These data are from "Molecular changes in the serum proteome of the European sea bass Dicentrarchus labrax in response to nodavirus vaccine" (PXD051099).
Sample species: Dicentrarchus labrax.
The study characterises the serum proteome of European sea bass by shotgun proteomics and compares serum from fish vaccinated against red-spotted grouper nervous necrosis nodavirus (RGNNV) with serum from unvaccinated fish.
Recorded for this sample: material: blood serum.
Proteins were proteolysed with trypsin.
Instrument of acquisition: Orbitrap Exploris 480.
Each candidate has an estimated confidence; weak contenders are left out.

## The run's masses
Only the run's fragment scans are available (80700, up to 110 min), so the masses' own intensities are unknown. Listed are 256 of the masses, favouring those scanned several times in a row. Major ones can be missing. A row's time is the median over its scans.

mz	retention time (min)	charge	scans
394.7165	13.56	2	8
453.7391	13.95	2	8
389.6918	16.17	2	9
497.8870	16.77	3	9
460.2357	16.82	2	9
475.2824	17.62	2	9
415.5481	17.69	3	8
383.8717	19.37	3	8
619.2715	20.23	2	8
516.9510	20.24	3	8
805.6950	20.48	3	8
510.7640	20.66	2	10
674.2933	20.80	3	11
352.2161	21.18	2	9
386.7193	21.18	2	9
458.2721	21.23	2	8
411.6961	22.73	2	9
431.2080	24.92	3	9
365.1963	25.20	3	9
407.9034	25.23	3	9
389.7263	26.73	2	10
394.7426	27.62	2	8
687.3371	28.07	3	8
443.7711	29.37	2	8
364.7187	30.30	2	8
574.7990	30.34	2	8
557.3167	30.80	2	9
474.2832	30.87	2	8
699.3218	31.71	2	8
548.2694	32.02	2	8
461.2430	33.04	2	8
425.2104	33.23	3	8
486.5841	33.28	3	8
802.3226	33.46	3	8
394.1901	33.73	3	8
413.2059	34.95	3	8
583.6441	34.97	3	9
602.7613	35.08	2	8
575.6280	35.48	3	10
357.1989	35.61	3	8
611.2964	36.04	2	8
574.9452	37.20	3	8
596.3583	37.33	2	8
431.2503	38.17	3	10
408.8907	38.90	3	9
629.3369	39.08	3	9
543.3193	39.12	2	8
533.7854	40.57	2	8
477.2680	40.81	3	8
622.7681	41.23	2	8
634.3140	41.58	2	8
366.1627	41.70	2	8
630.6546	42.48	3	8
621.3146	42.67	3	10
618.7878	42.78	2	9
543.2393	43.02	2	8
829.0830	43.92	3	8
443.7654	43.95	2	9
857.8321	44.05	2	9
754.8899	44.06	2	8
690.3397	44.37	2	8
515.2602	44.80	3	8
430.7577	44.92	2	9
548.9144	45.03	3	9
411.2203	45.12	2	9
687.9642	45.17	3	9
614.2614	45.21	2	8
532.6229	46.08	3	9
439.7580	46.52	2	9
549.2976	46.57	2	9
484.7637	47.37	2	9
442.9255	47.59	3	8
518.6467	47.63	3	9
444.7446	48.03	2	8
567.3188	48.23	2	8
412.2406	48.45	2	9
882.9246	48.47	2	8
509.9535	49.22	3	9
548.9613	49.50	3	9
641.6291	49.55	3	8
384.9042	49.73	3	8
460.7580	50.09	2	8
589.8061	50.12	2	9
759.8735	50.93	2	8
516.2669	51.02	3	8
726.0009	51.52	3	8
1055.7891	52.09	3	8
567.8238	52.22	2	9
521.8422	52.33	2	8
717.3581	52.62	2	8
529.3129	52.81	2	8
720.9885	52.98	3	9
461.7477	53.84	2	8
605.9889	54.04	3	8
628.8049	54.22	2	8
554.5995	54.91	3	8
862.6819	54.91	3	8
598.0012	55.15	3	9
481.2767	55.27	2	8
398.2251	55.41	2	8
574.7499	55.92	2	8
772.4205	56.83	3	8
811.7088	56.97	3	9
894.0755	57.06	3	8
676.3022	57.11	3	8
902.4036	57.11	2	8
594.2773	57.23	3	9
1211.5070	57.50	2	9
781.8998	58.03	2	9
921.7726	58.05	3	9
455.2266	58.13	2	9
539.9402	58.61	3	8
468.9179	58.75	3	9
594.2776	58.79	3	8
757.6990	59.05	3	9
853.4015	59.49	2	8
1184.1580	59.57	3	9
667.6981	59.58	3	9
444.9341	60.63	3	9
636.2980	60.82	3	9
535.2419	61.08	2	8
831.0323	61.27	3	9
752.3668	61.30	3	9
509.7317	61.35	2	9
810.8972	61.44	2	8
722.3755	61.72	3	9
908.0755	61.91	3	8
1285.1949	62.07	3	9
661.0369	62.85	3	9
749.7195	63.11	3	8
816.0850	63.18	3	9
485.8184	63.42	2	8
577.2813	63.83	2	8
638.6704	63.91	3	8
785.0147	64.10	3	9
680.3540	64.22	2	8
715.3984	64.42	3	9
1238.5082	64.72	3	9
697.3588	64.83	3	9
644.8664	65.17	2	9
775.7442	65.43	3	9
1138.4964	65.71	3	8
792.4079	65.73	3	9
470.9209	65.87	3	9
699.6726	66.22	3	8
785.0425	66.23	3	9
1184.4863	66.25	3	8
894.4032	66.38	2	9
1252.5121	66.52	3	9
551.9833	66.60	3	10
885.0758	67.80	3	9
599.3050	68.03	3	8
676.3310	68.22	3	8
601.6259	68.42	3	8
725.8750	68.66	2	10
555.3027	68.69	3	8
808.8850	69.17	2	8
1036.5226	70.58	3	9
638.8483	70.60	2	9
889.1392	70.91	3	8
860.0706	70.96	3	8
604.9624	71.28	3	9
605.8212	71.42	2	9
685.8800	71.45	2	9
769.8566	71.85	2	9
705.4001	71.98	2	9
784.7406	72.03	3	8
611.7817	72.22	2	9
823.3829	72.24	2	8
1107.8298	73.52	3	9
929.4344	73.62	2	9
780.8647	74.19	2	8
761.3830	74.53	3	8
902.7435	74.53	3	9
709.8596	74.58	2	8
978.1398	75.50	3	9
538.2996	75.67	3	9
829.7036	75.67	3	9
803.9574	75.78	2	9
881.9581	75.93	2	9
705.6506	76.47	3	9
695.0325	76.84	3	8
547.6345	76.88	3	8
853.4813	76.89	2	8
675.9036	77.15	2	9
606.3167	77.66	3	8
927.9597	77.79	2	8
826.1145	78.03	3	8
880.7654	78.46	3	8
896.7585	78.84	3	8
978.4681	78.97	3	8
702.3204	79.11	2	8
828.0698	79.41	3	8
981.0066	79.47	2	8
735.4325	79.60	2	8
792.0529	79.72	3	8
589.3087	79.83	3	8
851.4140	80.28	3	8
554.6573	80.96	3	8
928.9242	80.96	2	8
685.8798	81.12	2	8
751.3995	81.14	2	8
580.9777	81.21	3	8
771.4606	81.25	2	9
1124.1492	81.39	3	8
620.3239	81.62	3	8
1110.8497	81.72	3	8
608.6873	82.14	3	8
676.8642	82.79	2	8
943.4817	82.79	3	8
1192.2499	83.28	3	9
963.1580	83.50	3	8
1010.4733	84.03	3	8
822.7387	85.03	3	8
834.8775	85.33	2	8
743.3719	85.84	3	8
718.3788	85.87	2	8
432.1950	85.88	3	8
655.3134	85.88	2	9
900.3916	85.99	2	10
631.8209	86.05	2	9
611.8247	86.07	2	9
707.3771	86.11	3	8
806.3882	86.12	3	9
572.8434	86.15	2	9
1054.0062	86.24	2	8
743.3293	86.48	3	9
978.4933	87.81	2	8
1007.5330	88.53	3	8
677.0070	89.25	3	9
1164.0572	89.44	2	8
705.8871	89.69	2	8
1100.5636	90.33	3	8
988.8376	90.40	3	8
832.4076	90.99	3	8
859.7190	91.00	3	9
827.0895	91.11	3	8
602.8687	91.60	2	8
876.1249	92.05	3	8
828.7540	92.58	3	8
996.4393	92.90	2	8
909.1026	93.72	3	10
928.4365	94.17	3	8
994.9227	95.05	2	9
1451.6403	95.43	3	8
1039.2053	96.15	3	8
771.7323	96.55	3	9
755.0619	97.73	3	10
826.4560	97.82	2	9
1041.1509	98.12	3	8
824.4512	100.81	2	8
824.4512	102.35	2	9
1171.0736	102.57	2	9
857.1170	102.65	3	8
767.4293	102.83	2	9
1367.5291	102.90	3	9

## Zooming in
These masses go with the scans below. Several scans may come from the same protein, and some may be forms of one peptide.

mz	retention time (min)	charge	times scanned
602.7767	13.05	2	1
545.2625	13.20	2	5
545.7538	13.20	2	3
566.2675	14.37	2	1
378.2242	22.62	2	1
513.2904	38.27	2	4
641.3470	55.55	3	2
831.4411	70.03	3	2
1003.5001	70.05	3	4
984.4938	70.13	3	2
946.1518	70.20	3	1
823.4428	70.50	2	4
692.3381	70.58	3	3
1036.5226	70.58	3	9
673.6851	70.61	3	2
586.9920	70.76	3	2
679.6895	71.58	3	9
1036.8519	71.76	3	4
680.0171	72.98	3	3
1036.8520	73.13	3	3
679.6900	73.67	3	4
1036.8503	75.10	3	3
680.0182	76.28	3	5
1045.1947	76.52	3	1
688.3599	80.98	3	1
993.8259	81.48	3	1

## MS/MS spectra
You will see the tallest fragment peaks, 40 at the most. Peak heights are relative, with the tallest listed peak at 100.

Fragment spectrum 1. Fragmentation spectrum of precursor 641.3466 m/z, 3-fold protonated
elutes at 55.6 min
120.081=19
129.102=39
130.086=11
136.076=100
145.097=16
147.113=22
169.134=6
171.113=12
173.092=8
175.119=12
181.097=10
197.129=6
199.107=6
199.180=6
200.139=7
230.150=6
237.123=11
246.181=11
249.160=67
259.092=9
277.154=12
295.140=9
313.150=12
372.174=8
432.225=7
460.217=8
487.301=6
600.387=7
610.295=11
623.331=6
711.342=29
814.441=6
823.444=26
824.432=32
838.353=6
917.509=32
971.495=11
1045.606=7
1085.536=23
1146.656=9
What each peak is:
147.11: y1 +K
246.18: y2 +V
917.51: y8
1045.61: y9 +K
1146.66: y10 +T
823.44: y14(2+)
277.15: b2 +YI
129.10: y1-H2O
130.09: y1-NH3
814.44: y14-H2O(2+)
249.16: a2
171.11: internal AV
230.15: internal TK
259.09: internal EE
372.17: internal IEE
120.08: Imm-F
136.08: Imm-Y
First choice: YIEELQTKPEFQAVVK (probable, 90%)

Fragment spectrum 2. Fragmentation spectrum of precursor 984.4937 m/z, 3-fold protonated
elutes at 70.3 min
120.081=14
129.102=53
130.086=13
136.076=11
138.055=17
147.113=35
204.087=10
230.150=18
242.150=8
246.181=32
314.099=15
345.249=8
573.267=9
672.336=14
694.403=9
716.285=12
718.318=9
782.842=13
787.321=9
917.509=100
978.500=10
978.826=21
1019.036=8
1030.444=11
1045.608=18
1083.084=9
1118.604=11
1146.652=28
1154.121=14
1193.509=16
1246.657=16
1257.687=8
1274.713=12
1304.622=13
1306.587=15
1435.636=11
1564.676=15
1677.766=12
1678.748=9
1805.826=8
Relative to scan 1, this peptide measures about 1029.44 Da heavier. Shared peaks include scan 1's y1, y2, y8, y9 and y10. Moved by the same mass: that scan's b2 to 1306.59 (b12 here).
What each peak is:
147.11: y1 +K
246.18: y2 +V
345.25: y3 +V
917.51: y8
1045.61: y9 +K
1146.65: y10 +T
1274.71: y11 +Q
694.40: y12(2+) +L
1019.04: y17(2+)
1083.08: y18(2+) +K
1118.60: y19(2+) +A
1154.12: y20(2+) +A
1246.66: y22(2+) +GQ
716.29: b7
787.32: b8 +A
1030.44: b10 +KD
1193.51: b11 +Y
1306.59: b12 +I
1435.64: b13 +E
718.32: b13(2+)
1564.68: b14 +E
782.84: b14(2+)
1677.77: b15 +L
1805.83: b16 +Q
129.10: y1-H2O
130.09: y1-NH3
1257.69: y11-NH3
314.10: b3-H2O
978.50: precursor-H2O(3+)
978.83: precursor-NH3(3+)
230.15: internal TK
242.15: internal LQ
573.27: internal PEFQA
672.34: internal PEFQAV
120.08: Imm-F
136.08: Imm-Y
First choice: DSEQGQAAKDYIEELQTKPEFQAVVK (secure, 99%)

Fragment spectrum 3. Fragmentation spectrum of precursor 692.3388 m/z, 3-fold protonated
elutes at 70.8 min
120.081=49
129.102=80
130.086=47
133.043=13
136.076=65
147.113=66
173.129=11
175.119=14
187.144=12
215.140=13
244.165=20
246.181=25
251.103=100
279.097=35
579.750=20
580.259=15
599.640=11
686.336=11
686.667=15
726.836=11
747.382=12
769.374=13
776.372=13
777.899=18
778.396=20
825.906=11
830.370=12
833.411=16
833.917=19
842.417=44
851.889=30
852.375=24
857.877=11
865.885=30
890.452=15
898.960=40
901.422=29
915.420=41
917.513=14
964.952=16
What each peak is: -
First choice: no reliable match

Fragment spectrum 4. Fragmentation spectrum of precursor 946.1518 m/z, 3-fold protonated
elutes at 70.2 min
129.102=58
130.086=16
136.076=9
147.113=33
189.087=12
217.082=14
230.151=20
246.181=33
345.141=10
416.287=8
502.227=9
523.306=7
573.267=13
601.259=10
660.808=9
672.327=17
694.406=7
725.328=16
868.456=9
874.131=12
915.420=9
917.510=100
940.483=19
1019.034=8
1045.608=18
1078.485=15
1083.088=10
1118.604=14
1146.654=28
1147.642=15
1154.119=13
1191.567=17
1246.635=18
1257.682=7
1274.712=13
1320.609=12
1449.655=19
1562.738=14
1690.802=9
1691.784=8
Compared with scan 2, the neutral mass is about 115.03 Da lighter. Shared peaks include that scan's y9, y10, y11, y12(2+), y17(2+), y18(2+), y19(2+) and y20(2+). Moved by the same mass: scan 2's b7 to 601.26 (b6 here), b10 to 915.42 (b9 here), b11 to 1078.49 (b10 here), b12 to 1191.57 (b11 here), b13 to 1320.61 (b12 here).
What each peak is:
147.11: y1 +K
246.18: y2 +V
416.29: y4 +AV
917.51: y8
1045.61: y9 +K
523.31: y9(2+)
1146.65: y10 +T
1274.71: y11 +Q
694.41: y12(2+) +L
1019.03: y17(2+)
1083.09: y18(2+) +K
1118.60: y19(2+) +A
1154.12: y20(2+) +A
874.13: y23(3+) +QGQ
217.08: b2 +SE
345.14: b3 +Q
601.26: b6 +GQA
915.42: b9 +AKD
1078.49: b10 +Y
1191.57: b11 +I
1320.61: b12 +E
660.81: b12(2+)
1449.66: b13 +E
725.33: b13(2+)
1562.74: b14 +L
1690.80: b15 +Q
129.10: y1-H2O
130.09: y1-NH3
1257.68: y11-NH3
189.09: a2
573.27: a6
940.48: precursor-NH3(3+)
230.15: internal TK
502.23: internal PEFQ
136.08: Imm-Y
First choice: SEQGQAAKDYIEELQTKPEFQAVVK (secure, 99%)

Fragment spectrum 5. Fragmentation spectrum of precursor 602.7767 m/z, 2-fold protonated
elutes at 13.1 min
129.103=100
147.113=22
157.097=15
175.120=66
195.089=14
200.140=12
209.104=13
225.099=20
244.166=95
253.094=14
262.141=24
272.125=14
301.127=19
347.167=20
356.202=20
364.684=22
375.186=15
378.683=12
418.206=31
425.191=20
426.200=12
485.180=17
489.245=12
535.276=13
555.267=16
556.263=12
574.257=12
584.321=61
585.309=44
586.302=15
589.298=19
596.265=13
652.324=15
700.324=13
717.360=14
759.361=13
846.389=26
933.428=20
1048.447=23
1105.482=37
What each peak is:
262.14: y2 +KD
589.30: y6
717.36: y7 +Q
846.39: y8 +E
933.43: y9 +S
1048.45: y10 +D
1105.48: y11 +G
157.10: b2 +VG
272.13: b3 +D
700.32: y7-NH3
129.10: a2
First choice: VGDSEQGQAAKD (secure, 99%)

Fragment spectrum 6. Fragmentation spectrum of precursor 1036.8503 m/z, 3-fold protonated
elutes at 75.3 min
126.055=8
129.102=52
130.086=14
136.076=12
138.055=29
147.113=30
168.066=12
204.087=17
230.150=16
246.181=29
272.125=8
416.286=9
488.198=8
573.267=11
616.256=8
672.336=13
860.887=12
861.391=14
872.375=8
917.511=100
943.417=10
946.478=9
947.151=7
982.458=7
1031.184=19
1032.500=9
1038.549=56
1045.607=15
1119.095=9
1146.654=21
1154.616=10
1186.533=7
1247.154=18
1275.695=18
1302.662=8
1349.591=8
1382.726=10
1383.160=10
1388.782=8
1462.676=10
Relative to scan 2, this peptide measures about 157.07 Da heavier. Recurring here: scan 2's y1, y2, y8, y9 and y10.
What each peak is:
147.11: y1 +K
246.18: y2 +V
416.29: y4 +AV
917.51: y8
1045.61: y9 +K
1146.65: y10 +T
1275.70: y11 +Q(+0.98)
1388.78: y12 +L
1119.10: y19(2+)
1154.62: y20(2+) +A
1247.15: y22(2+) +GQ
946.48: y25(3+) +SEQ
272.13: b3 +VGD
488.20: b5 +SE
616.26: b6 +Q
872.38: b9 +GQA
943.42: b10 +A
1186.53: b12 +KD
1349.59: b13 +Y
1462.68: b14 +I
860.89: b16(2+) +EE
130.09: y1-NH3
1302.66: y23-NH3(2+)
129.10: a2
1031.18: precursor-NH3(3+)
230.15: internal TK
573.27: internal PEFQA
672.34: internal PEFQAV
136.08: Imm-Y
861.39: b16(2+)+i
First choice: VGDSEQGQAAKDYIEELQ(+0.98)TKPEFQAVVK (secure, 99%)

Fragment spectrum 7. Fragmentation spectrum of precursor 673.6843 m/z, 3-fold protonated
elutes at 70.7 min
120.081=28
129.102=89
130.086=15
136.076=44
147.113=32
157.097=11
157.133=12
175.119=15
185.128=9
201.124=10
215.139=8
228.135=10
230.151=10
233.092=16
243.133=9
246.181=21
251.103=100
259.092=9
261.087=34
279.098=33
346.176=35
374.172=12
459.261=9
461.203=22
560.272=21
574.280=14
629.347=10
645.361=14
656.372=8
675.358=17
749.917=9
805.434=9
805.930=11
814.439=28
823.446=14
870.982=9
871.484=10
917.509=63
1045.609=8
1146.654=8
What each peak is:
147.11: y1 +K
246.18: y2 +V
917.51: y8
459.26: y8(2+)
1045.61: y9 +K
1146.65: y10 +T
749.92: y13(2+) +E(-18.01)LQ
814.44: y14(2+) +E
870.98: y15(2+) +I
279.10: b2 +DY
129.10: y1-H2O
130.09: y1-NH3
629.35: y11-NH3(2+)
805.43: y14-H2O(2+)
805.93: y14-NH3(2+)
261.09: b2-H2O
374.17: b3-H2O
251.10: a2
215.14: internal IE-CO
230.15: internal TK
243.13: internal IE
120.08: Imm-F
136.08: Imm-Y
871.48: y15(2+)+i
First choice: DYIEE(-18.01)LQTKPEFQAVVK (outside chance, 30%); or DYIEELQT(-18.01)KPEFQAVVK (outside chance, 5%); or anything else (favoured, 65%)
The doubt is over which residue is modified.

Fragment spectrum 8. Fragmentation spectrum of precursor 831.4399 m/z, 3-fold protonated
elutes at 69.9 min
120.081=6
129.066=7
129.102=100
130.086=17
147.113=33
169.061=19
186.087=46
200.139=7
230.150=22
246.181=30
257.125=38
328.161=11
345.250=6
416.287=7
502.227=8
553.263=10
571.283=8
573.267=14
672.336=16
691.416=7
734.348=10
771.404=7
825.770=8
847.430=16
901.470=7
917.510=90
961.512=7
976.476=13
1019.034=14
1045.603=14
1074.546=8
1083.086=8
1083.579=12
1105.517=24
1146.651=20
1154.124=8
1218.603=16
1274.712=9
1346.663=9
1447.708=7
Relative to scan 4, this peptide measures about 344.14 Da lighter. The peaks in common include that scan's y4, y8, y9, y10, y11, y17(2+), y18(2+) and y20(2+). Moved by the same mass: scan 4's b6 to 257.13 (b3 here), b9 to 571.28 (b6 here), b10 to 734.35 (b7 here), b11 to 847.43 (b8 here), b12 to 976.48 (b9 here).
What each peak is:
147.11: y1 +K
246.18: y2 +V
345.25: y3 +V
416.29: y4 +A
691.42: y6 +FQ
917.51: y8 +PE
1045.60: y9 +K
1146.65: y10 +T
1274.71: y11 +Q
961.51: y16(2+)
1019.03: y17(2+) +D
1083.09: y18(2+) +K
1154.12: y20(2+) +AA
186.09: b2 +GQ
257.13: b3 +A
328.16: b4 +A
571.28: b6 +KD
734.35: b7 +Y
847.43: b8 +I
976.48: b9 +E
1105.52: b10 +E
553.26: b10(2+)
1218.60: b11 +L
1346.66: b12 +Q
1447.71: b13 +T
1074.55: b19(2+)
129.10: y1-H2O
130.09: y1-NH3
169.06: b2-NH3
825.77: precursor-NH3(3+)
200.14: internal AK
230.15: internal TK
502.23: internal PEFQ
573.27: internal PEFQA
672.34: internal PEFQAV
120.08: Imm-F
1083.58: y18(2+)+i
First choice: GQAAKDYIEELQTKPEFQAVVK (secure, 99%)

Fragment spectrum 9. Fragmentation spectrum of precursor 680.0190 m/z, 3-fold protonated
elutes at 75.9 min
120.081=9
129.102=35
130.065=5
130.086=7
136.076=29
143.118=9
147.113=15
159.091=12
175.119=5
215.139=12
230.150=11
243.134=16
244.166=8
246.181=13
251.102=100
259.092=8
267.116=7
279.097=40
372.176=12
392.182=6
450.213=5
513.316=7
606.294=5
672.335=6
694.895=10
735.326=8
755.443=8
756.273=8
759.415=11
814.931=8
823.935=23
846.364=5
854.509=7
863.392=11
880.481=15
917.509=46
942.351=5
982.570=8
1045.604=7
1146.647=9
Relative to scan 6, the neutral mass is about 1070.49 Da lighter. The peaks in common include scan 6's y1, y2, y8, y9 and y10. Moved by the same mass: scan 6's b13 to 279.10 (b2 here), b14 to 392.18 (b3 here).
What each peak is:
147.11: y1 +K
246.18: y2 +V
917.51: y8
1045.60: y9 +K
1146.65: y10 +T
694.90: y12(2+) +LQ(+0.98)
759.42: y13(2+) +E
823.94: y14(2+) +E
880.48: y15(2+) +I
279.10: b2 +DY
392.18: b3 +I
129.10: y1-H2O
130.09: y1-NH3
814.93: y14-H2O(2+)
251.10: a2
215.14: internal IE-CO
230.15: internal TK
243.13: internal IE
259.09: internal EE
372.18: internal IEE
672.34: internal PEFQAV
120.08: Imm-F
136.08: Imm-Y
First choice: DYIEELQ(+0.98)TKPEFQAVVK (probable, 95%)

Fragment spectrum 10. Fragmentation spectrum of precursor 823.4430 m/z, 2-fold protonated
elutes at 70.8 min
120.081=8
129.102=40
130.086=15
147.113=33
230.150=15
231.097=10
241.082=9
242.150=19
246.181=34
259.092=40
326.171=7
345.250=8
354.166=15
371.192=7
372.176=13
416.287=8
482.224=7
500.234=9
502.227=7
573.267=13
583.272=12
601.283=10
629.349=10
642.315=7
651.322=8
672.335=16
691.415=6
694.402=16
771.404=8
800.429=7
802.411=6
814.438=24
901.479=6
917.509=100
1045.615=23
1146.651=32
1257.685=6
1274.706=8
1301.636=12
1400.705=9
Against scan 1, the neutral mass is about 276.15 Da lighter. The peaks in common include scan 1's y1, y2, y8 and y10.
What each peak is:
147.11: y1 +K
246.18: y2 +V
345.25: y3 +V
416.29: y4 +A
691.42: y6 +FQ
917.51: y8 +PE
1146.65: y10 +TK
1274.71: y11 +Q
694.40: y12(2+) +L
259.09: b2 +EE
372.18: b3 +L
500.23: b4 +Q
601.28: b5 +T
1301.64: b11
651.32: b11(2+)
1400.71: b12 +V
129.10: y1-H2O
130.09: y1-NH3
1257.69: y11-NH3
629.35: y11-NH3(2+)
241.08: b2-H2O
354.17: b3-H2O
482.22: b4-H2O
583.27: b5-H2O
642.32: b11-H2O(2+)
231.10: a2
814.44: precursor-H2O(2+)
230.15: internal TK
242.15: internal LQ
371.19: internal ELQ
502.23: internal PEFQ
573.27: internal PEFQA
672.34: internal PEFQAV
120.08: Imm-F
First choice: EELQTKPEFQAVVK (secure, 99%)

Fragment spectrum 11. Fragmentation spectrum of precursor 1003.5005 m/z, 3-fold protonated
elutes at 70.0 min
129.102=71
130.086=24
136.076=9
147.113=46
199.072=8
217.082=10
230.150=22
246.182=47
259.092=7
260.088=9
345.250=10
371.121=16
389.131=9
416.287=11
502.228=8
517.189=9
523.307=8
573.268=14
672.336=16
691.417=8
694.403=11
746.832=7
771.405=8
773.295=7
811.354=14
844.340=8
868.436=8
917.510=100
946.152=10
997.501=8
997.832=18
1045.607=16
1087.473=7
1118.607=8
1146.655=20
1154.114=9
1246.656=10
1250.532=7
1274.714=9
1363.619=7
Compared with scan 2, this peptide measures about 57.02 Da heavier. The peaks in common include scan 2's y8, y9, y10, y11, y12(2+), y19(2+), y20(2+) and y22(2+). Moved by the same mass, divided by the ion's charge: scan 2's b8 to 844.34 (b9 here), b10 to 1087.47 (b11 here), b11 to 1250.53 (b12 here), b12 to 1363.62 (b13 here), b13(2+) to 746.83 (b14(2+) here).
What each peak is:
147.11: y1 +K
246.18: y2 +V
345.25: y3 +V
416.29: y4 +A
691.42: y6 +FQ
917.51: y8 +PE
1045.61: y9 +K
523.31: y9(2+)
1146.66: y10 +T
1274.71: y11 +Q
694.40: y12(2+) +L
1118.61: y19(2+)
1154.11: y20(2+) +A
1246.66: y22(2+) +GQ
946.15: y25(3+) +SEQ
260.09: b3 +GDS
389.13: b4 +E
517.19: b5 +Q
844.34: b9
1087.47: b11 +KD
1250.53: b12 +Y
1363.62: b13 +I
746.83: b14(2+) +E
811.35: b15(2+) +E
129.10: y1-H2O
130.09: y1-NH3
371.12: b4-H2O
997.50: precursor-H2O(3+)
997.83: precursor-NH3(3+)
199.07: internal SE-H2O
217.08: internal SE
230.15: internal TK
259.09: internal EE
502.23: internal PEFQ
573.27: internal PEFQA
672.34: internal PEFQAV
136.08: Imm-Y
First choice: GDSEQGQAAKDYIEELQTKPEFQAVVK (secure, 99%)

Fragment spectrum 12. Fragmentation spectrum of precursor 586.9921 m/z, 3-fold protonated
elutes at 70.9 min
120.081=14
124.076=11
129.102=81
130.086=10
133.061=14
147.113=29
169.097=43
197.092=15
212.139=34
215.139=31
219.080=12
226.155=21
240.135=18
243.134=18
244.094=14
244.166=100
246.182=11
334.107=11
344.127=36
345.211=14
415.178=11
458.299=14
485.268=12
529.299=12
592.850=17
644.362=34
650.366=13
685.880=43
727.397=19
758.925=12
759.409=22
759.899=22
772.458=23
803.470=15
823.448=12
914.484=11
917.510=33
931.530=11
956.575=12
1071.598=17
Relative to scan 10, this peptide measures about 113.08 Da heavier. Recurring here: that scan's y1, y2 and y8. Moved by the same mass: scan 10's b3 to 485.27 (b4 here).
What each peak is:
147.11: y1 +K
246.18: y2 +V
917.51: y8
758.93: y13(2+)
823.45: y14(2+) +E
243.13: b2 +IE
485.27: b4 +EL
129.10: y1-H2O
130.09: y1-NH3
685.88: y12-NH3(2+)
215.14: a2
120.08: Imm-F
First choice: IEELQTKPEFQAVVK (probable, 90%)

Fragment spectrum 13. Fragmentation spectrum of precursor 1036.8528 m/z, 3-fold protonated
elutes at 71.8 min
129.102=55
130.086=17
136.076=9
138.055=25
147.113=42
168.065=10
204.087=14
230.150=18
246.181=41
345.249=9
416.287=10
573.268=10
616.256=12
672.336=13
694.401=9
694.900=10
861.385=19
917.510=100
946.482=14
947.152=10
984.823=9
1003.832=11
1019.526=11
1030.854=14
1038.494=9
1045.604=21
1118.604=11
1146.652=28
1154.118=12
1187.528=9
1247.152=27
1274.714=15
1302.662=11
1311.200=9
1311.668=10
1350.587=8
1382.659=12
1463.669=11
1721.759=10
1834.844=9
The same precursor as scan 6, but 3 min earlier. A modification may sit on another residue here, which would move the fragments between the two sites. Shared peaks include scan 6's y1, y2, y4, y8, y9, y10, y22(2+) and y25(3+).
What each peak is:
147.11: y1 +K
246.18: y2 +V
345.25: y3 +V
416.29: y4 +A
917.51: y8
1045.60: y9 +K
1146.65: y10 +T
1274.71: y11 +Q
694.40: y12(2+) +L
1118.60: y19(2+)
1154.12: y20(2+) +A
1247.15: y22(2+) +GQ(+0.98)
1311.20: y23(2+) +Q
946.48: y25(3+) +SE
984.82: y26(3+) +D
1003.83: y27(3+) +G
616.26: b6
1187.53: b12
1350.59: b13 +Y
1463.67: b14 +I
1721.76: b16 +EE
861.39: b16(2+)
1834.84: b17 +L
1382.66: b25(2+)
130.09: y1-NH3
1302.66: y23-NH3(2+)
129.10: a2
1030.85: precursor-H2O(3+)
230.15: internal TK
573.27: internal PEFQA
672.34: internal PEFQAV
136.08: Imm-Y
694.90: y12(2+)+i
First choice: VGDSEQGQ(+0.98)AAKDYIEELQTKPEFQAVVK (probable, 95%)

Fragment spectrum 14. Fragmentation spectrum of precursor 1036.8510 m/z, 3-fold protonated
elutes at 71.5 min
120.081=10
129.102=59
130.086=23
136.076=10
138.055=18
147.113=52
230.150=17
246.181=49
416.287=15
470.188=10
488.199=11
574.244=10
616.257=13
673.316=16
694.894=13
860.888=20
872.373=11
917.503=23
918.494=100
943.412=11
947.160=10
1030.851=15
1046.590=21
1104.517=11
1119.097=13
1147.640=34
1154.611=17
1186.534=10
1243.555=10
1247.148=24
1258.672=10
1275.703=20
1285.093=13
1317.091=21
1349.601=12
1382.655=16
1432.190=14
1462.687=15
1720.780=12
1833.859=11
The same precursor as scan 6, but 4 min earlier. A modification may sit on another residue here, which would move the fragments between the two sites. The peaks in common include scan 6's b16(2+), y1, y2, y4, y11, y19(2+), y20(2+) and y22(2+).
What each peak is:
147.11: y1 +K
246.18: y2 +V
416.29: y4 +AV
918.49: y8
1046.59: y9 +K
1147.64: y10 +T
1275.70: y11 +Q
694.89: y12(2+) +L
1119.10: y19(2+)
1154.61: y20(2+) +A
1247.15: y22(2+) +GQ
488.20: b5
616.26: b6 +Q
872.37: b9 +GQA
943.41: b10 +A
1186.53: b12 +KD
1349.60: b13 +Y
1462.69: b14 +I
1720.78: b16 +EE
860.89: b16(2+)
1833.86: b17 +L
1382.66: b25(2+)
1432.19: b26(2+) +V
130.09: y1-NH3
1258.67: y11-NH3
470.19: b5-H2O
129.10: a2
1030.85: precursor-H2O(3+)
230.15: internal TK
673.32: internal PEFQ(+0.98)AV
120.08: Imm-F
136.08: Imm-Y
First choice: VGDSEQGQAAKDYIEELQTKPEFQ(+0.98)AVVK (probable, 95%)

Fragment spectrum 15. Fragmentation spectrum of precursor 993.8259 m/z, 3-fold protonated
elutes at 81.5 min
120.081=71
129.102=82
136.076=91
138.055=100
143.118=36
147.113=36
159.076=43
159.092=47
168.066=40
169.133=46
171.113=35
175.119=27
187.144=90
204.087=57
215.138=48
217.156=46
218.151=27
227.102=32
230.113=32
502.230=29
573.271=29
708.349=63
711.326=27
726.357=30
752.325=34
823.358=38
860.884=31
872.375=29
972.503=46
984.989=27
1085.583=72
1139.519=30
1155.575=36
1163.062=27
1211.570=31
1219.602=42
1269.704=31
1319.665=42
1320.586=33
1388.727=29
What each peak is:
217.16: y2 +VV
1388.73: y12
872.38: b9
860.88: b16(2+)
129.10: a2
502.23: internal PEFQ
573.27: internal PEFQA
120.08: Imm-F
136.08: Imm-Y
First choice: VGDSEQGQAAKDYIEELQTKPEFQAVV (uncertain, 60%); or anything else (uncertain, 40%)

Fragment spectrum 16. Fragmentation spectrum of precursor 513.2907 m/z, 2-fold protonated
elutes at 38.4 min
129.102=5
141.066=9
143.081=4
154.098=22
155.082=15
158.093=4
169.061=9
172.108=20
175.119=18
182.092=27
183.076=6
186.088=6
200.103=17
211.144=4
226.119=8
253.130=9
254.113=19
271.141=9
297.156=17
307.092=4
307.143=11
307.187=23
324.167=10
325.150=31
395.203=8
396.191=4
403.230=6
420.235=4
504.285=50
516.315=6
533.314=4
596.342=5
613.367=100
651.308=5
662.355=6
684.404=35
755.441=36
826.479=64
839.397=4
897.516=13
What each peak is:
175.12: y1 +R
403.23: y3 +VE
516.32: y4 +L
613.37: y5 +P
307.19: y5(2+)
684.40: y6 +A
755.44: y7 +A
826.48: y8 +A
897.52: y9 +A
200.10: b2 +QA
271.14: b3 +A
158.09: y1-NH3
596.34: y5-NH3
182.09: b2-H2O
183.08: b2-NH3
253.13: b3-H2O
254.11: b3-NH3
324.17: b4-H2O
325.15: b4-NH3
395.20: b5-H2O
396.19: b5-NH3
172.11: a2
504.29: precursor-H2O(2+)
143.08: internal AA
211.14: internal PL
First choice: QAAAAPLVER (secure, 99%)

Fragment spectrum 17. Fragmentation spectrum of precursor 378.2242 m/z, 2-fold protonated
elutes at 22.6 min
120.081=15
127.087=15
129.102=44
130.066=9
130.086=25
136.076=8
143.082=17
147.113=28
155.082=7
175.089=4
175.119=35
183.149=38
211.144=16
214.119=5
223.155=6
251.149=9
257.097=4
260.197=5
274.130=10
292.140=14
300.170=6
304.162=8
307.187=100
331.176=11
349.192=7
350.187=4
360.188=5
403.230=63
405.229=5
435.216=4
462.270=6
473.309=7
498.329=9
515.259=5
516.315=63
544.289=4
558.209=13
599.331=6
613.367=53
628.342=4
Against scan 16, the neutral mass is about 270.13 Da lighter. The peaks in common include that scan's y1, y3, y4, y5 and y5(2+).
What each peak is:
175.12: y1 +R
304.16: y2 +E
403.23: y3 +V
516.32: y4 +L
613.37: y5 +P
307.19: y5(2+)
143.08: b2 +AA
183.15: internal PL-CO
211.14: internal PL
First choice: AAPLVER (secure, 99%)

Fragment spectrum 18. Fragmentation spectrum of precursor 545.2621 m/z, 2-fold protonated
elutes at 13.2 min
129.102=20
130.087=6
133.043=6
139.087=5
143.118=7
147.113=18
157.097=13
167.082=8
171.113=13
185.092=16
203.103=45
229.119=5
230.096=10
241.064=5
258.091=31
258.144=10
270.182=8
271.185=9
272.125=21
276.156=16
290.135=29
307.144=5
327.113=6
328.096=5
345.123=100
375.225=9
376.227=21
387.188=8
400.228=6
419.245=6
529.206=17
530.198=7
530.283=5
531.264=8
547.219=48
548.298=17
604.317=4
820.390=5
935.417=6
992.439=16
Against scan 5, this peptide measures about 115.03 Da lighter. The peaks in common include scan 5's b2 and b3. Shifted by that mass: that scan's y2 to 147.11 (y1 here).
What each peak is:
147.11: y1 +K
157.10: b2 +VG
272.13: b3 +D
130.09: y1-NH3
139.09: b2-H2O
129.10: a2
First choice: VGDSEQGQAAK (probable, 90%)

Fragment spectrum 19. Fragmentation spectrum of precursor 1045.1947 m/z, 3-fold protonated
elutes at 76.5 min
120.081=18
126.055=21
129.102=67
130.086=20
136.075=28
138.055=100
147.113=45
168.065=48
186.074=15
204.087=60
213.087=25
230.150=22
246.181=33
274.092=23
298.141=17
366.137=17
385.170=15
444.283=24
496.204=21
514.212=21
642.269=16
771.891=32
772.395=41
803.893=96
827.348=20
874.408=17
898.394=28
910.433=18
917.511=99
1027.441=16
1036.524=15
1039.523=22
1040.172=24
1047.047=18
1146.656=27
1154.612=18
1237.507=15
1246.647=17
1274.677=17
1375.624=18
What each peak is:
147.11: y1 +K
246.18: y2 +V
917.51: y8
1146.66: y10 +TK
1246.65: y22(2+)
298.14: b3 +(+26.02)-VGD
385.17: b4 +S
514.21: b5 +E
642.27: b6 +Q
827.35: b8 +GQ
898.39: b9 +A
1375.62: b13
129.10: y1-H2O
130.09: y1-NH3
496.20: b5-H2O
1039.52: precursor-NH3(3+)
120.08: Imm-F
136.08: Imm-Y
First choice: (+26.02)-VGDSEQGQAAKDYIEELQTKPEFQAVVK (uncertain, 40%); or anything else (uncertain, 60%)

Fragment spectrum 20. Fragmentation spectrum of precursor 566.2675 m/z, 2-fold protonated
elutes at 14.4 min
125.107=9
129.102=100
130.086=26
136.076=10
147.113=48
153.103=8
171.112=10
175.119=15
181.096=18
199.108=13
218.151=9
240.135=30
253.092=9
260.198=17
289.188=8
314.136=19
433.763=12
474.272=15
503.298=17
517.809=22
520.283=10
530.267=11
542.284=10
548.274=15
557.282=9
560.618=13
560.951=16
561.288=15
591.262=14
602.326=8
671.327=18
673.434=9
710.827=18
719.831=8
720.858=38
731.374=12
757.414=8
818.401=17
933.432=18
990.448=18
Against scan 18, this peptide measures about 42.01 Da heavier. The peaks in common include scan 18's y1. Moved by the same mass: scan 18's b2 to 199.11, b3 to 314.14.
What each peak is:
147.11: y1 +K
218.15: y2 +A
289.19: y3 +A
474.27: y5 +GQ
602.33: y6 +Q
731.37: y7 +E
818.40: y8 +S
933.43: y9 +D
990.45: y10 +G
199.11: b2 +(+42.01)-VG
314.14: b3 +D
129.10: y1-H2O
130.09: y1-NH3
181.10: b2-H2O
171.11: a2
First choice: (+42.01)-VGDSEQGQAAK (probable, 85%); or anything else (outside chance, 15%)

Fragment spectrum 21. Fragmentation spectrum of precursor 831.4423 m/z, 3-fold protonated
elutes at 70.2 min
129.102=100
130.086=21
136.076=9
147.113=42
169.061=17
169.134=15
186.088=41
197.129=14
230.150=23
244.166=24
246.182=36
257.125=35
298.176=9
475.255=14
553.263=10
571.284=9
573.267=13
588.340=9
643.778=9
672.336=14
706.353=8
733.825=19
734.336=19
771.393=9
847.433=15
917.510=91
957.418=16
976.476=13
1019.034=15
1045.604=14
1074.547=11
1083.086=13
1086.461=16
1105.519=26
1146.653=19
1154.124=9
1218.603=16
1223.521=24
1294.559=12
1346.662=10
Same precursor as scan 8 and at about the same time. Shared peaks include scan 8's y1, y2, y8, y9, y10, y17(2+), y18(2+) and y20(2+).
What each peak is:
147.11: y1 +K
246.18: y2 +V
917.51: y8
1045.60: y9 +K
1146.65: y10 +T
1019.03: y17(2+)
1083.09: y18(2+) +K
1154.12: y20(2+) +AA
186.09: b2 +GQ
257.13: b3 +A
571.28: b6 +AKD
847.43: b8 +YI
976.48: b9 +E
1105.52: b10 +E
553.26: b10(2+)
1218.60: b11 +L
1346.66: b12 +Q
129.10: y1-H2O
130.09: y1-NH3
169.06: b2-NH3
230.15: internal TK
573.27: internal PEFQA
672.34: internal PEFQAV
136.08: Imm-Y
First choice: GQAAKDYIEELQTKPEFQAVVK (secure, 99%)

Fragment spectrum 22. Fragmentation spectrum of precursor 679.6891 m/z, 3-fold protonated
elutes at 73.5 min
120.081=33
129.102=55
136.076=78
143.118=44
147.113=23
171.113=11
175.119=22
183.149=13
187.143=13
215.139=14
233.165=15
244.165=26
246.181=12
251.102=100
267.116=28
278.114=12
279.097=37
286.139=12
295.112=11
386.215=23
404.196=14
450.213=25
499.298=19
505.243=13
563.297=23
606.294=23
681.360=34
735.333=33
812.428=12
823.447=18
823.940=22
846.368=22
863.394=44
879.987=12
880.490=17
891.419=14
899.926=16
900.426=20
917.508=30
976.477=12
Relative to scan 9, the neutral mass is about 0.99 Da lighter. The peaks in common include scan 9's b2, y1, y2 and y8. Moved by the same mass, divided by the ion's charge: scan 9's y14(2+) to 823.45, y15(2+) to 879.99.
What each peak is:
147.11: y1 +K
246.18: y2 +V
917.51: y8
823.45: y14(2+)
879.99: y15(2+) +I
279.10: b2 +DY
129.10: y1-H2O
251.10: a2
120.08: Imm-F
136.08: Imm-Y
880.49: y15(2+)+i
First choice: DYIEELQTKPEFQAVVK (probable, 90%)
Further peaks fit a co-eluting peptide: MYYNVEYTIQETTC(+57.02)PK (3+), giving y2 244.17, b2 295.11, y3 404.20, y4 505.24, y5 606.29, y6 735.33, y7 863.39, y8 976.48

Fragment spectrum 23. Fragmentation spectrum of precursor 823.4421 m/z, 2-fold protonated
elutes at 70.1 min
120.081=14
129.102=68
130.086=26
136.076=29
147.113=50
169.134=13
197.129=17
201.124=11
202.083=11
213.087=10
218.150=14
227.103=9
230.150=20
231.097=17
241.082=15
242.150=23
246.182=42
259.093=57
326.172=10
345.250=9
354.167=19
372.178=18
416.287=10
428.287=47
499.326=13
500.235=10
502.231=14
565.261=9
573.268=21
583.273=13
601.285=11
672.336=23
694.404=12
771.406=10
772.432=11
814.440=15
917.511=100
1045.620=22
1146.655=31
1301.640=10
The same precursor as scan 10. Shared peaks include that scan's b11, y1, y2, y3, y4, y8, y10 and y12(2+).
What each peak is:
147.11: y1 +K
246.18: y2 +V
345.25: y3 +V
416.29: y4 +A
917.51: y8
1146.66: y10 +TK
694.40: y12(2+) +LQ
259.09: b2 +EE
372.18: b3 +L
500.24: b4 +Q
601.29: b5 +T
1301.64: b11
129.10: y1-H2O
130.09: y1-NH3
241.08: b2-H2O
354.17: b3-H2O
583.27: b5-H2O
231.10: a2
814.44: precursor-H2O(2+)
227.10: internal PE
230.15: internal TK
242.15: internal LQ
502.23: internal PEFQ
573.27: internal PEFQA
672.34: internal PEFQAV
120.08: Imm-F
First choice: EELQTKPEFQAVVK (secure, 99%)

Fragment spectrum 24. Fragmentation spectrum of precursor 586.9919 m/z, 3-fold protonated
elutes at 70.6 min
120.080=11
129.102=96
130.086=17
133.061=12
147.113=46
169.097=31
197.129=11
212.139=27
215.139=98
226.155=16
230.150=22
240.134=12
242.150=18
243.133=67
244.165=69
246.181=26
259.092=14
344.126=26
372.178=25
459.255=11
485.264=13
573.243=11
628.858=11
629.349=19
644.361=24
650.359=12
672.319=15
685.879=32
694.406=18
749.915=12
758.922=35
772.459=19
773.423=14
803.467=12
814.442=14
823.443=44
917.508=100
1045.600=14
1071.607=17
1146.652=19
Same precursor as scan 12 and at about the same time. Shared peaks include scan 12's b2, b4, y1, y2, y8, y13(2+) and y14(2+).
What each peak is:
147.11: y1 +K
246.18: y2 +V
917.51: y8
459.26: y8(2+)
1045.60: y9 +K
1146.65: y10 +T
694.41: y12(2+) +LQ
758.92: y13(2+) +E
823.44: y14(2+) +E
243.13: b2 +IE
372.18: b3 +E
485.26: b4 +L
129.10: y1-H2O
130.09: y1-NH3
628.86: y11-H2O(2+)
629.35: y11-NH3(2+)
685.88: y12-NH3(2+)
749.92: y13-H2O(2+)
814.44: y14-H2O(2+)
215.14: a2
212.14: internal TK-H2O
226.16: internal KP
230.15: internal TK
242.15: internal LQ
259.09: internal EE
120.08: Imm-F
First choice: IEELQTKPEFQAVVK (secure, 99%)

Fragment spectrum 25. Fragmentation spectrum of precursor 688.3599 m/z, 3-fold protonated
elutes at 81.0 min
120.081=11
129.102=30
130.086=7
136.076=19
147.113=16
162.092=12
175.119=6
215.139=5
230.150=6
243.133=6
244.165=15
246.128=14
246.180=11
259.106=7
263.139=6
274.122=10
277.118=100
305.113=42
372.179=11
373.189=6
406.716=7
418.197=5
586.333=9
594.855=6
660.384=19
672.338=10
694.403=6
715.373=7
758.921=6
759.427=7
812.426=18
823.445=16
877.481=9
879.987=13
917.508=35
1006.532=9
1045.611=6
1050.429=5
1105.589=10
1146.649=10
Relative to scan 22, the neutral mass is about 26.01 Da heavier. Recurring here: scan 22's y1, y2, y8, y14(2+) and y15(2+). Moved by the same mass: scan 22's b2 to 305.11.
What each peak is:
147.11: y1 +K
246.18: y2 +V
917.51: y8
1045.61: y9 +K
1146.65: y10 +T
694.40: y12(2+) +LQ
758.92: y13(2+) +E
823.45: y14(2+) +E
879.99: y15(2+) +I
305.11: b2 +(+26.02)-DY
418.20: b3 +I
129.10: y1-H2O
130.09: y1-NH3
277.12: a2
215.14: internal IE-CO
230.15: internal TK
243.13: internal IE
372.18: internal IEE
672.34: internal PEFQAV
120.08: Imm-F
136.08: Imm-Y
759.43: y13(2+)+i
First choice: (+26.02)-DYIEELQTKPEFQAVVK (probable, 85%); or anything else (outside chance, 15%)

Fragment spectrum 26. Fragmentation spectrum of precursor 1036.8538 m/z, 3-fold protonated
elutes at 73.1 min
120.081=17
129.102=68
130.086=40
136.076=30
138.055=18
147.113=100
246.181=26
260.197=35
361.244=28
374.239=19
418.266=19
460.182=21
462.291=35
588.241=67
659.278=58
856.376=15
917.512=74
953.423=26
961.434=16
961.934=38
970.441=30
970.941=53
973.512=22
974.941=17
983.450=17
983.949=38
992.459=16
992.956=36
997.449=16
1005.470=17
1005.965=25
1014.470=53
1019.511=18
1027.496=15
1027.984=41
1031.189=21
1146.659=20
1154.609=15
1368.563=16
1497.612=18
What each peak is:
147.11: y1 +K
246.18: y2 +V
917.51: y8
1146.66: y10 +TK
1019.51: y17(2+)
1154.61: y20(2+) +AAK
130.09: y1-NH3
129.10: a2
120.08: Imm-F
136.08: Imm-Y
First choice: VGDSEQGQAAKDYIEELQ(+0.98)TKPEFQAVVK (outside chance, 35%); or VGDSEQGQAAKDYIEELQTKPEFQAVVK selected as M+1 (outside chance, 15%); or anything else (uncertain, 50%)

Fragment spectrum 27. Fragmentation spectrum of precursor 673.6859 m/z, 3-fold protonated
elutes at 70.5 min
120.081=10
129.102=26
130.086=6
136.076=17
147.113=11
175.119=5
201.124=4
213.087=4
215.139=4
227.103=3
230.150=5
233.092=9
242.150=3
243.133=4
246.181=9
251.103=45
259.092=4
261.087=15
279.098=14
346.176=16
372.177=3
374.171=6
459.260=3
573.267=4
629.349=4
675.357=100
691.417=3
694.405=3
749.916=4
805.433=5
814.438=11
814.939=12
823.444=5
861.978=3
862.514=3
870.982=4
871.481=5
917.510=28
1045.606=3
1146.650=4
Compared with scan 22, this peptide measures about 18.01 Da lighter. The peaks in common include scan 22's b2, y1, y2 and y8. Shifted by that mass, divided by the ion's charge: scan 22's y14(2+) to 814.44, y15(2+) to 870.98.
What each peak is:
147.11: y1 +K
246.18: y2 +V
691.42: y6
917.51: y8 +PE
459.26: y8(2+)
1045.61: y9 +K
1146.65: y10 +T
694.41: y12(2+) +LQ
749.92: y13(2+) +E(-18.01)
814.44: y14(2+) +E
870.98: y15(2+) +I
279.10: b2 +DY
129.10: y1-H2O
130.09: y1-NH3
629.35: y11-NH3(2+)
805.43: y14-H2O(2+)
861.98: y15-H2O(2+)
261.09: b2-H2O
374.17: b3-H2O
251.10: a2
215.14: internal IE-CO
227.10: internal PE
230.15: internal TK
242.15: internal LQ
243.13: internal IE
573.27: internal PEFQA
120.08: Imm-F
136.08: Imm-Y
814.94: y14(2+)+i
871.48: y15(2+)+i
First choice: DYIEE(-18.01)LQTKPEFQAVVK (favoured, 70%); or DYIE(-18.01)ELQTKPEFQAVVK (outside chance, 10%); or D(-18.01)YIEELQTKPEFQAVVK (outside chance, 5%); or anything else (outside chance, 15%)
The doubt is over which residue is modified.

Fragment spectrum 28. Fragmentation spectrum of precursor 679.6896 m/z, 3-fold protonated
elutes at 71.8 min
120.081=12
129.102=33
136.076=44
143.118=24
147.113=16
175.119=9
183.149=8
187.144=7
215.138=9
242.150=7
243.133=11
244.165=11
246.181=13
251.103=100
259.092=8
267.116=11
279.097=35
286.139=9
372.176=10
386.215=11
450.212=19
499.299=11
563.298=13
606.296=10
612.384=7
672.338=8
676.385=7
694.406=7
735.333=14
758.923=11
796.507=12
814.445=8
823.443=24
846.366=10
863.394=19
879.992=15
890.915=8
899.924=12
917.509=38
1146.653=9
The same precursor as scan 22, but 2 min earlier. Shared peaks include that scan's b2, y1, y2, y8, y14(2+) and y15(2+).
What each peak is:
147.11: y1 +K
246.18: y2 +V
917.51: y8
1146.65: y10 +TK
694.41: y12(2+) +LQ
758.92: y13(2+) +E
823.44: y14(2+) +E
879.99: y15(2+) +I
279.10: b2 +DY
129.10: y1-H2O
814.45: y14-H2O(2+)
251.10: a2
215.14: internal IE-CO
242.15: internal LQ
243.13: internal IE
259.09: internal EE
372.18: internal IEE
672.34: internal PEFQAV
120.08: Imm-F
136.08: Imm-Y
First choice: DYIEELQTKPEFQAVVK (secure, 99%)

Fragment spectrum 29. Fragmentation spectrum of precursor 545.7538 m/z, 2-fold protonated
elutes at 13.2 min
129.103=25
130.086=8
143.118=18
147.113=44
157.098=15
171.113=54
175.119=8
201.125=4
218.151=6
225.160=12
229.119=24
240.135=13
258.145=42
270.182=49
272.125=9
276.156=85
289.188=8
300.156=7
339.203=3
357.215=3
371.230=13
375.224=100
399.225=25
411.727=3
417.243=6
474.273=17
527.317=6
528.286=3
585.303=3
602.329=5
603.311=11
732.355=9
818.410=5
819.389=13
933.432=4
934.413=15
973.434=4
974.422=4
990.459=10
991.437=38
Relative to scan 18, the neutral mass is about 0.98 Da heavier. Shared peaks include scan 18's b2, b3 and y1.
What each peak is:
147.11: y1 +K
218.15: y2 +A
289.19: y3 +A
417.24: y4 +Q
474.27: y5 +G
603.31: y6 +Q(+0.98)
732.36: y7 +E
819.39: y8 +S
934.41: y9 +D
991.44: y10 +G
157.10: b2 +VG
272.13: b3 +D
130.09: y1-NH3
201.13: y2-NH3
973.43: y10-H2O
129.10: a2
First choice: VGDSEQ(+0.98)GQAAK (secure, 98%)

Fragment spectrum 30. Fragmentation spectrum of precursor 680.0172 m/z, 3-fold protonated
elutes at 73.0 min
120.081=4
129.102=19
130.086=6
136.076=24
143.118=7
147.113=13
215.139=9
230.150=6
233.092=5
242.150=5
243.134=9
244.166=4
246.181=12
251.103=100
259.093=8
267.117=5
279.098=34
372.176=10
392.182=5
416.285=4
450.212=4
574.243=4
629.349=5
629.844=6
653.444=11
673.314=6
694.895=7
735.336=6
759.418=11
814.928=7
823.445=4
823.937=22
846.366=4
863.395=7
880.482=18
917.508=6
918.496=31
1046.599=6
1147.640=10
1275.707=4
The same precursor as scan 9, but 3 min earlier. A modification may sit on another residue here, which would move the fragments between the two sites. Recurring here: that scan's b2, b3, y1, y2, y12(2+), y13(2+), y14(2+) and y15(2+).
What each peak is:
147.11: y1 +K
246.18: y2 +V
416.29: y4 +AV
918.50: y8
1046.60: y9 +K
1147.64: y10 +T
1275.71: y11 +Q
694.90: y12(2+) +L
759.42: y13(2+) +E
823.94: y14(2+) +E
880.48: y15(2+) +I
279.10: b2 +DY
392.18: b3 +I
129.10: y1-H2O
130.09: y1-NH3
629.35: y11-H2O(2+)
629.84: y11-NH3(2+)
814.93: y14-H2O(2+)
251.10: a2
215.14: internal IE-CO
230.15: internal TK
242.15: internal LQ
243.13: internal IE
259.09: internal EE
372.18: internal IEE
120.08: Imm-F
136.08: Imm-Y
First choice: DYIEELQTKPEFQ(+0.98)AVVK (probable, 95%)

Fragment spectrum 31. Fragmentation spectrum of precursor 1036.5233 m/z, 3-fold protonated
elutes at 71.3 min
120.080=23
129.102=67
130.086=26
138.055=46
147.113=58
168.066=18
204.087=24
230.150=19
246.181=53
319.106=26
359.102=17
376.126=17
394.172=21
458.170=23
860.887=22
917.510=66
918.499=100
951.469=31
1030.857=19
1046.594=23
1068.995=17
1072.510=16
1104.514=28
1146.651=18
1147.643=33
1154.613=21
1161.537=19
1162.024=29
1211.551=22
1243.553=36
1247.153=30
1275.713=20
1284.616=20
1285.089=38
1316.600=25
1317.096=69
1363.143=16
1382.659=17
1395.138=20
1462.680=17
Compared with scan 6, the neutral mass is about 0.98 Da lighter. Shared peaks include scan 6's b14, b16(2+), y1, y2, y8 and y10.
What each peak is:
147.11: y1 +K
246.18: y2 +V
917.51: y8
1146.65: y10 +TK
1462.68: b14
860.89: b16(2+) +EE
130.09: y1-NH3
129.10: a2
120.08: Imm-F
First choice: VGDSEQGQAAKDYIEELQTKPEFQAVVK (uncertain, 60%); or anything else (uncertain, 40%)

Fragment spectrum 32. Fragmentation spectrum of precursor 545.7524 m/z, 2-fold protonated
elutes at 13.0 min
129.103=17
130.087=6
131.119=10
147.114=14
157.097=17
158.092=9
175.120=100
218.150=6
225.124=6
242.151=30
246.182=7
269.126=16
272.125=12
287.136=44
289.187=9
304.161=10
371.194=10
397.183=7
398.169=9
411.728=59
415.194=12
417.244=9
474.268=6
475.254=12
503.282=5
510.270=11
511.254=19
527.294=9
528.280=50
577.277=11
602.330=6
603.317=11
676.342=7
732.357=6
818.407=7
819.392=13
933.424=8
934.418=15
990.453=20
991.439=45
Same precursor as scan 29 and at about the same time. Recurring here: scan 29's y3, y4, y5, y6, y7, y8, y9 and y10.
What each peak is:
147.11: y1 +K
218.15: y2 +A
289.19: y3 +A
417.24: y4 +Q
474.27: y5 +G
603.32: y6 +Q(+0.98)
732.36: y7 +E
819.39: y8 +S
934.42: y9 +D
991.44: y10 +G
157.10: b2 +VG
272.13: b3 +D
130.09: y1-NH3
129.10: a2
First choice: VGDSEQ(+0.98)GQAAK (favoured, 80%); or VGDSEQGQ(+0.98)AAK (outside chance, 15%)
The doubt is over which residue is modified.

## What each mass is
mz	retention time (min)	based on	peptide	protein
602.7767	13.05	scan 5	VGDSEQGQAAKD	apoa2
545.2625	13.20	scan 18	VGDSEQGQAAK	apoa2
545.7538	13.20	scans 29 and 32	VGDSEQ(+0.98)GQAAK	apoa2
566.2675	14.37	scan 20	(+42.01)-VGDSEQGQAAK	apoa2
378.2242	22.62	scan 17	AAPLVER	apoa2
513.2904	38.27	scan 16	QAAAAPLVER	apoa2
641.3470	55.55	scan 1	YIEELQTKPEFQAVVK	apoa2
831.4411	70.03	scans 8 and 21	GQAAKDYIEELQTKPEFQAVVK	apoa2
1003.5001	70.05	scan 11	GDSEQGQAAKDYIEELQTKPEFQAVVK	apoa2
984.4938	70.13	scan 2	DSEQGQAAKDYIEELQTKPEFQAVVK	apoa2
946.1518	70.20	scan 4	SEQGQAAKDYIEELQTKPEFQAVVK	apoa2
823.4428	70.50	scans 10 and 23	EELQTKPEFQAVVK	apoa2
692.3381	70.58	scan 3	unknown	-
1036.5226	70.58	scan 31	VGDSEQGQAAKDYIEELQTKPEFQAVVK (uncertain)	apoa2, if the peptide is right
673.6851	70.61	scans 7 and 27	DYIEE(-18.01)LQTKPEFQAVVK (site uncertain)	apoa2
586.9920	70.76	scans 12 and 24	IEELQTKPEFQAVVK	apoa2
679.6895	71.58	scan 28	DYIEELQTKPEFQAVVK	apoa2
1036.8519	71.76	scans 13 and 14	VGDSEQGQ(+0.98)AAKDYIEELQTKPEFQAVVK	apoa2
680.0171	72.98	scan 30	DYIEELQTKPEFQ(+0.98)AVVK	apoa2
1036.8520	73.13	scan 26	VGDSEQGQAAKDYIEELQ(+0.98)TKPEFQAVVK (only a guess)	apoa2, if the peptide is right
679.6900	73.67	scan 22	DYIEELQTKPEFQAVVK	apoa2
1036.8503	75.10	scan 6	VGDSEQGQAAKDYIEELQ(+0.98)TKPEFQAVVK	apoa2
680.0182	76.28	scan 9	DYIEELQ(+0.98)TKPEFQAVVK	apoa2
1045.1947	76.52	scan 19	(+26.02)-VGDSEQGQAAKDYIEELQTKPEFQAVVK (only a guess)	apoa2, if the peptide is right
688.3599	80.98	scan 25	(+26.02)-DYIEELQTKPEFQAVVK	apoa2
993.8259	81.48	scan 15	VGDSEQGQAAKDYIEELQTKPEFQAVV (uncertain)	apoa2, if the peptide is right

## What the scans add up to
- Scans 1, 2, 4, 5, 6, 8, 9, 10, 11, 12, 13, 14, 16, 17, 18, 20, 21, 22, 23, 24, 25, 27, 28, 29, 30 and 32: 13 peptides of Apolipoprotein A-II (apoa2, A0A8C4DAE6). These scans cover residues 52-89 of its 143 residues. Scans 7, 15, 19, 26 and 31 may belong here too.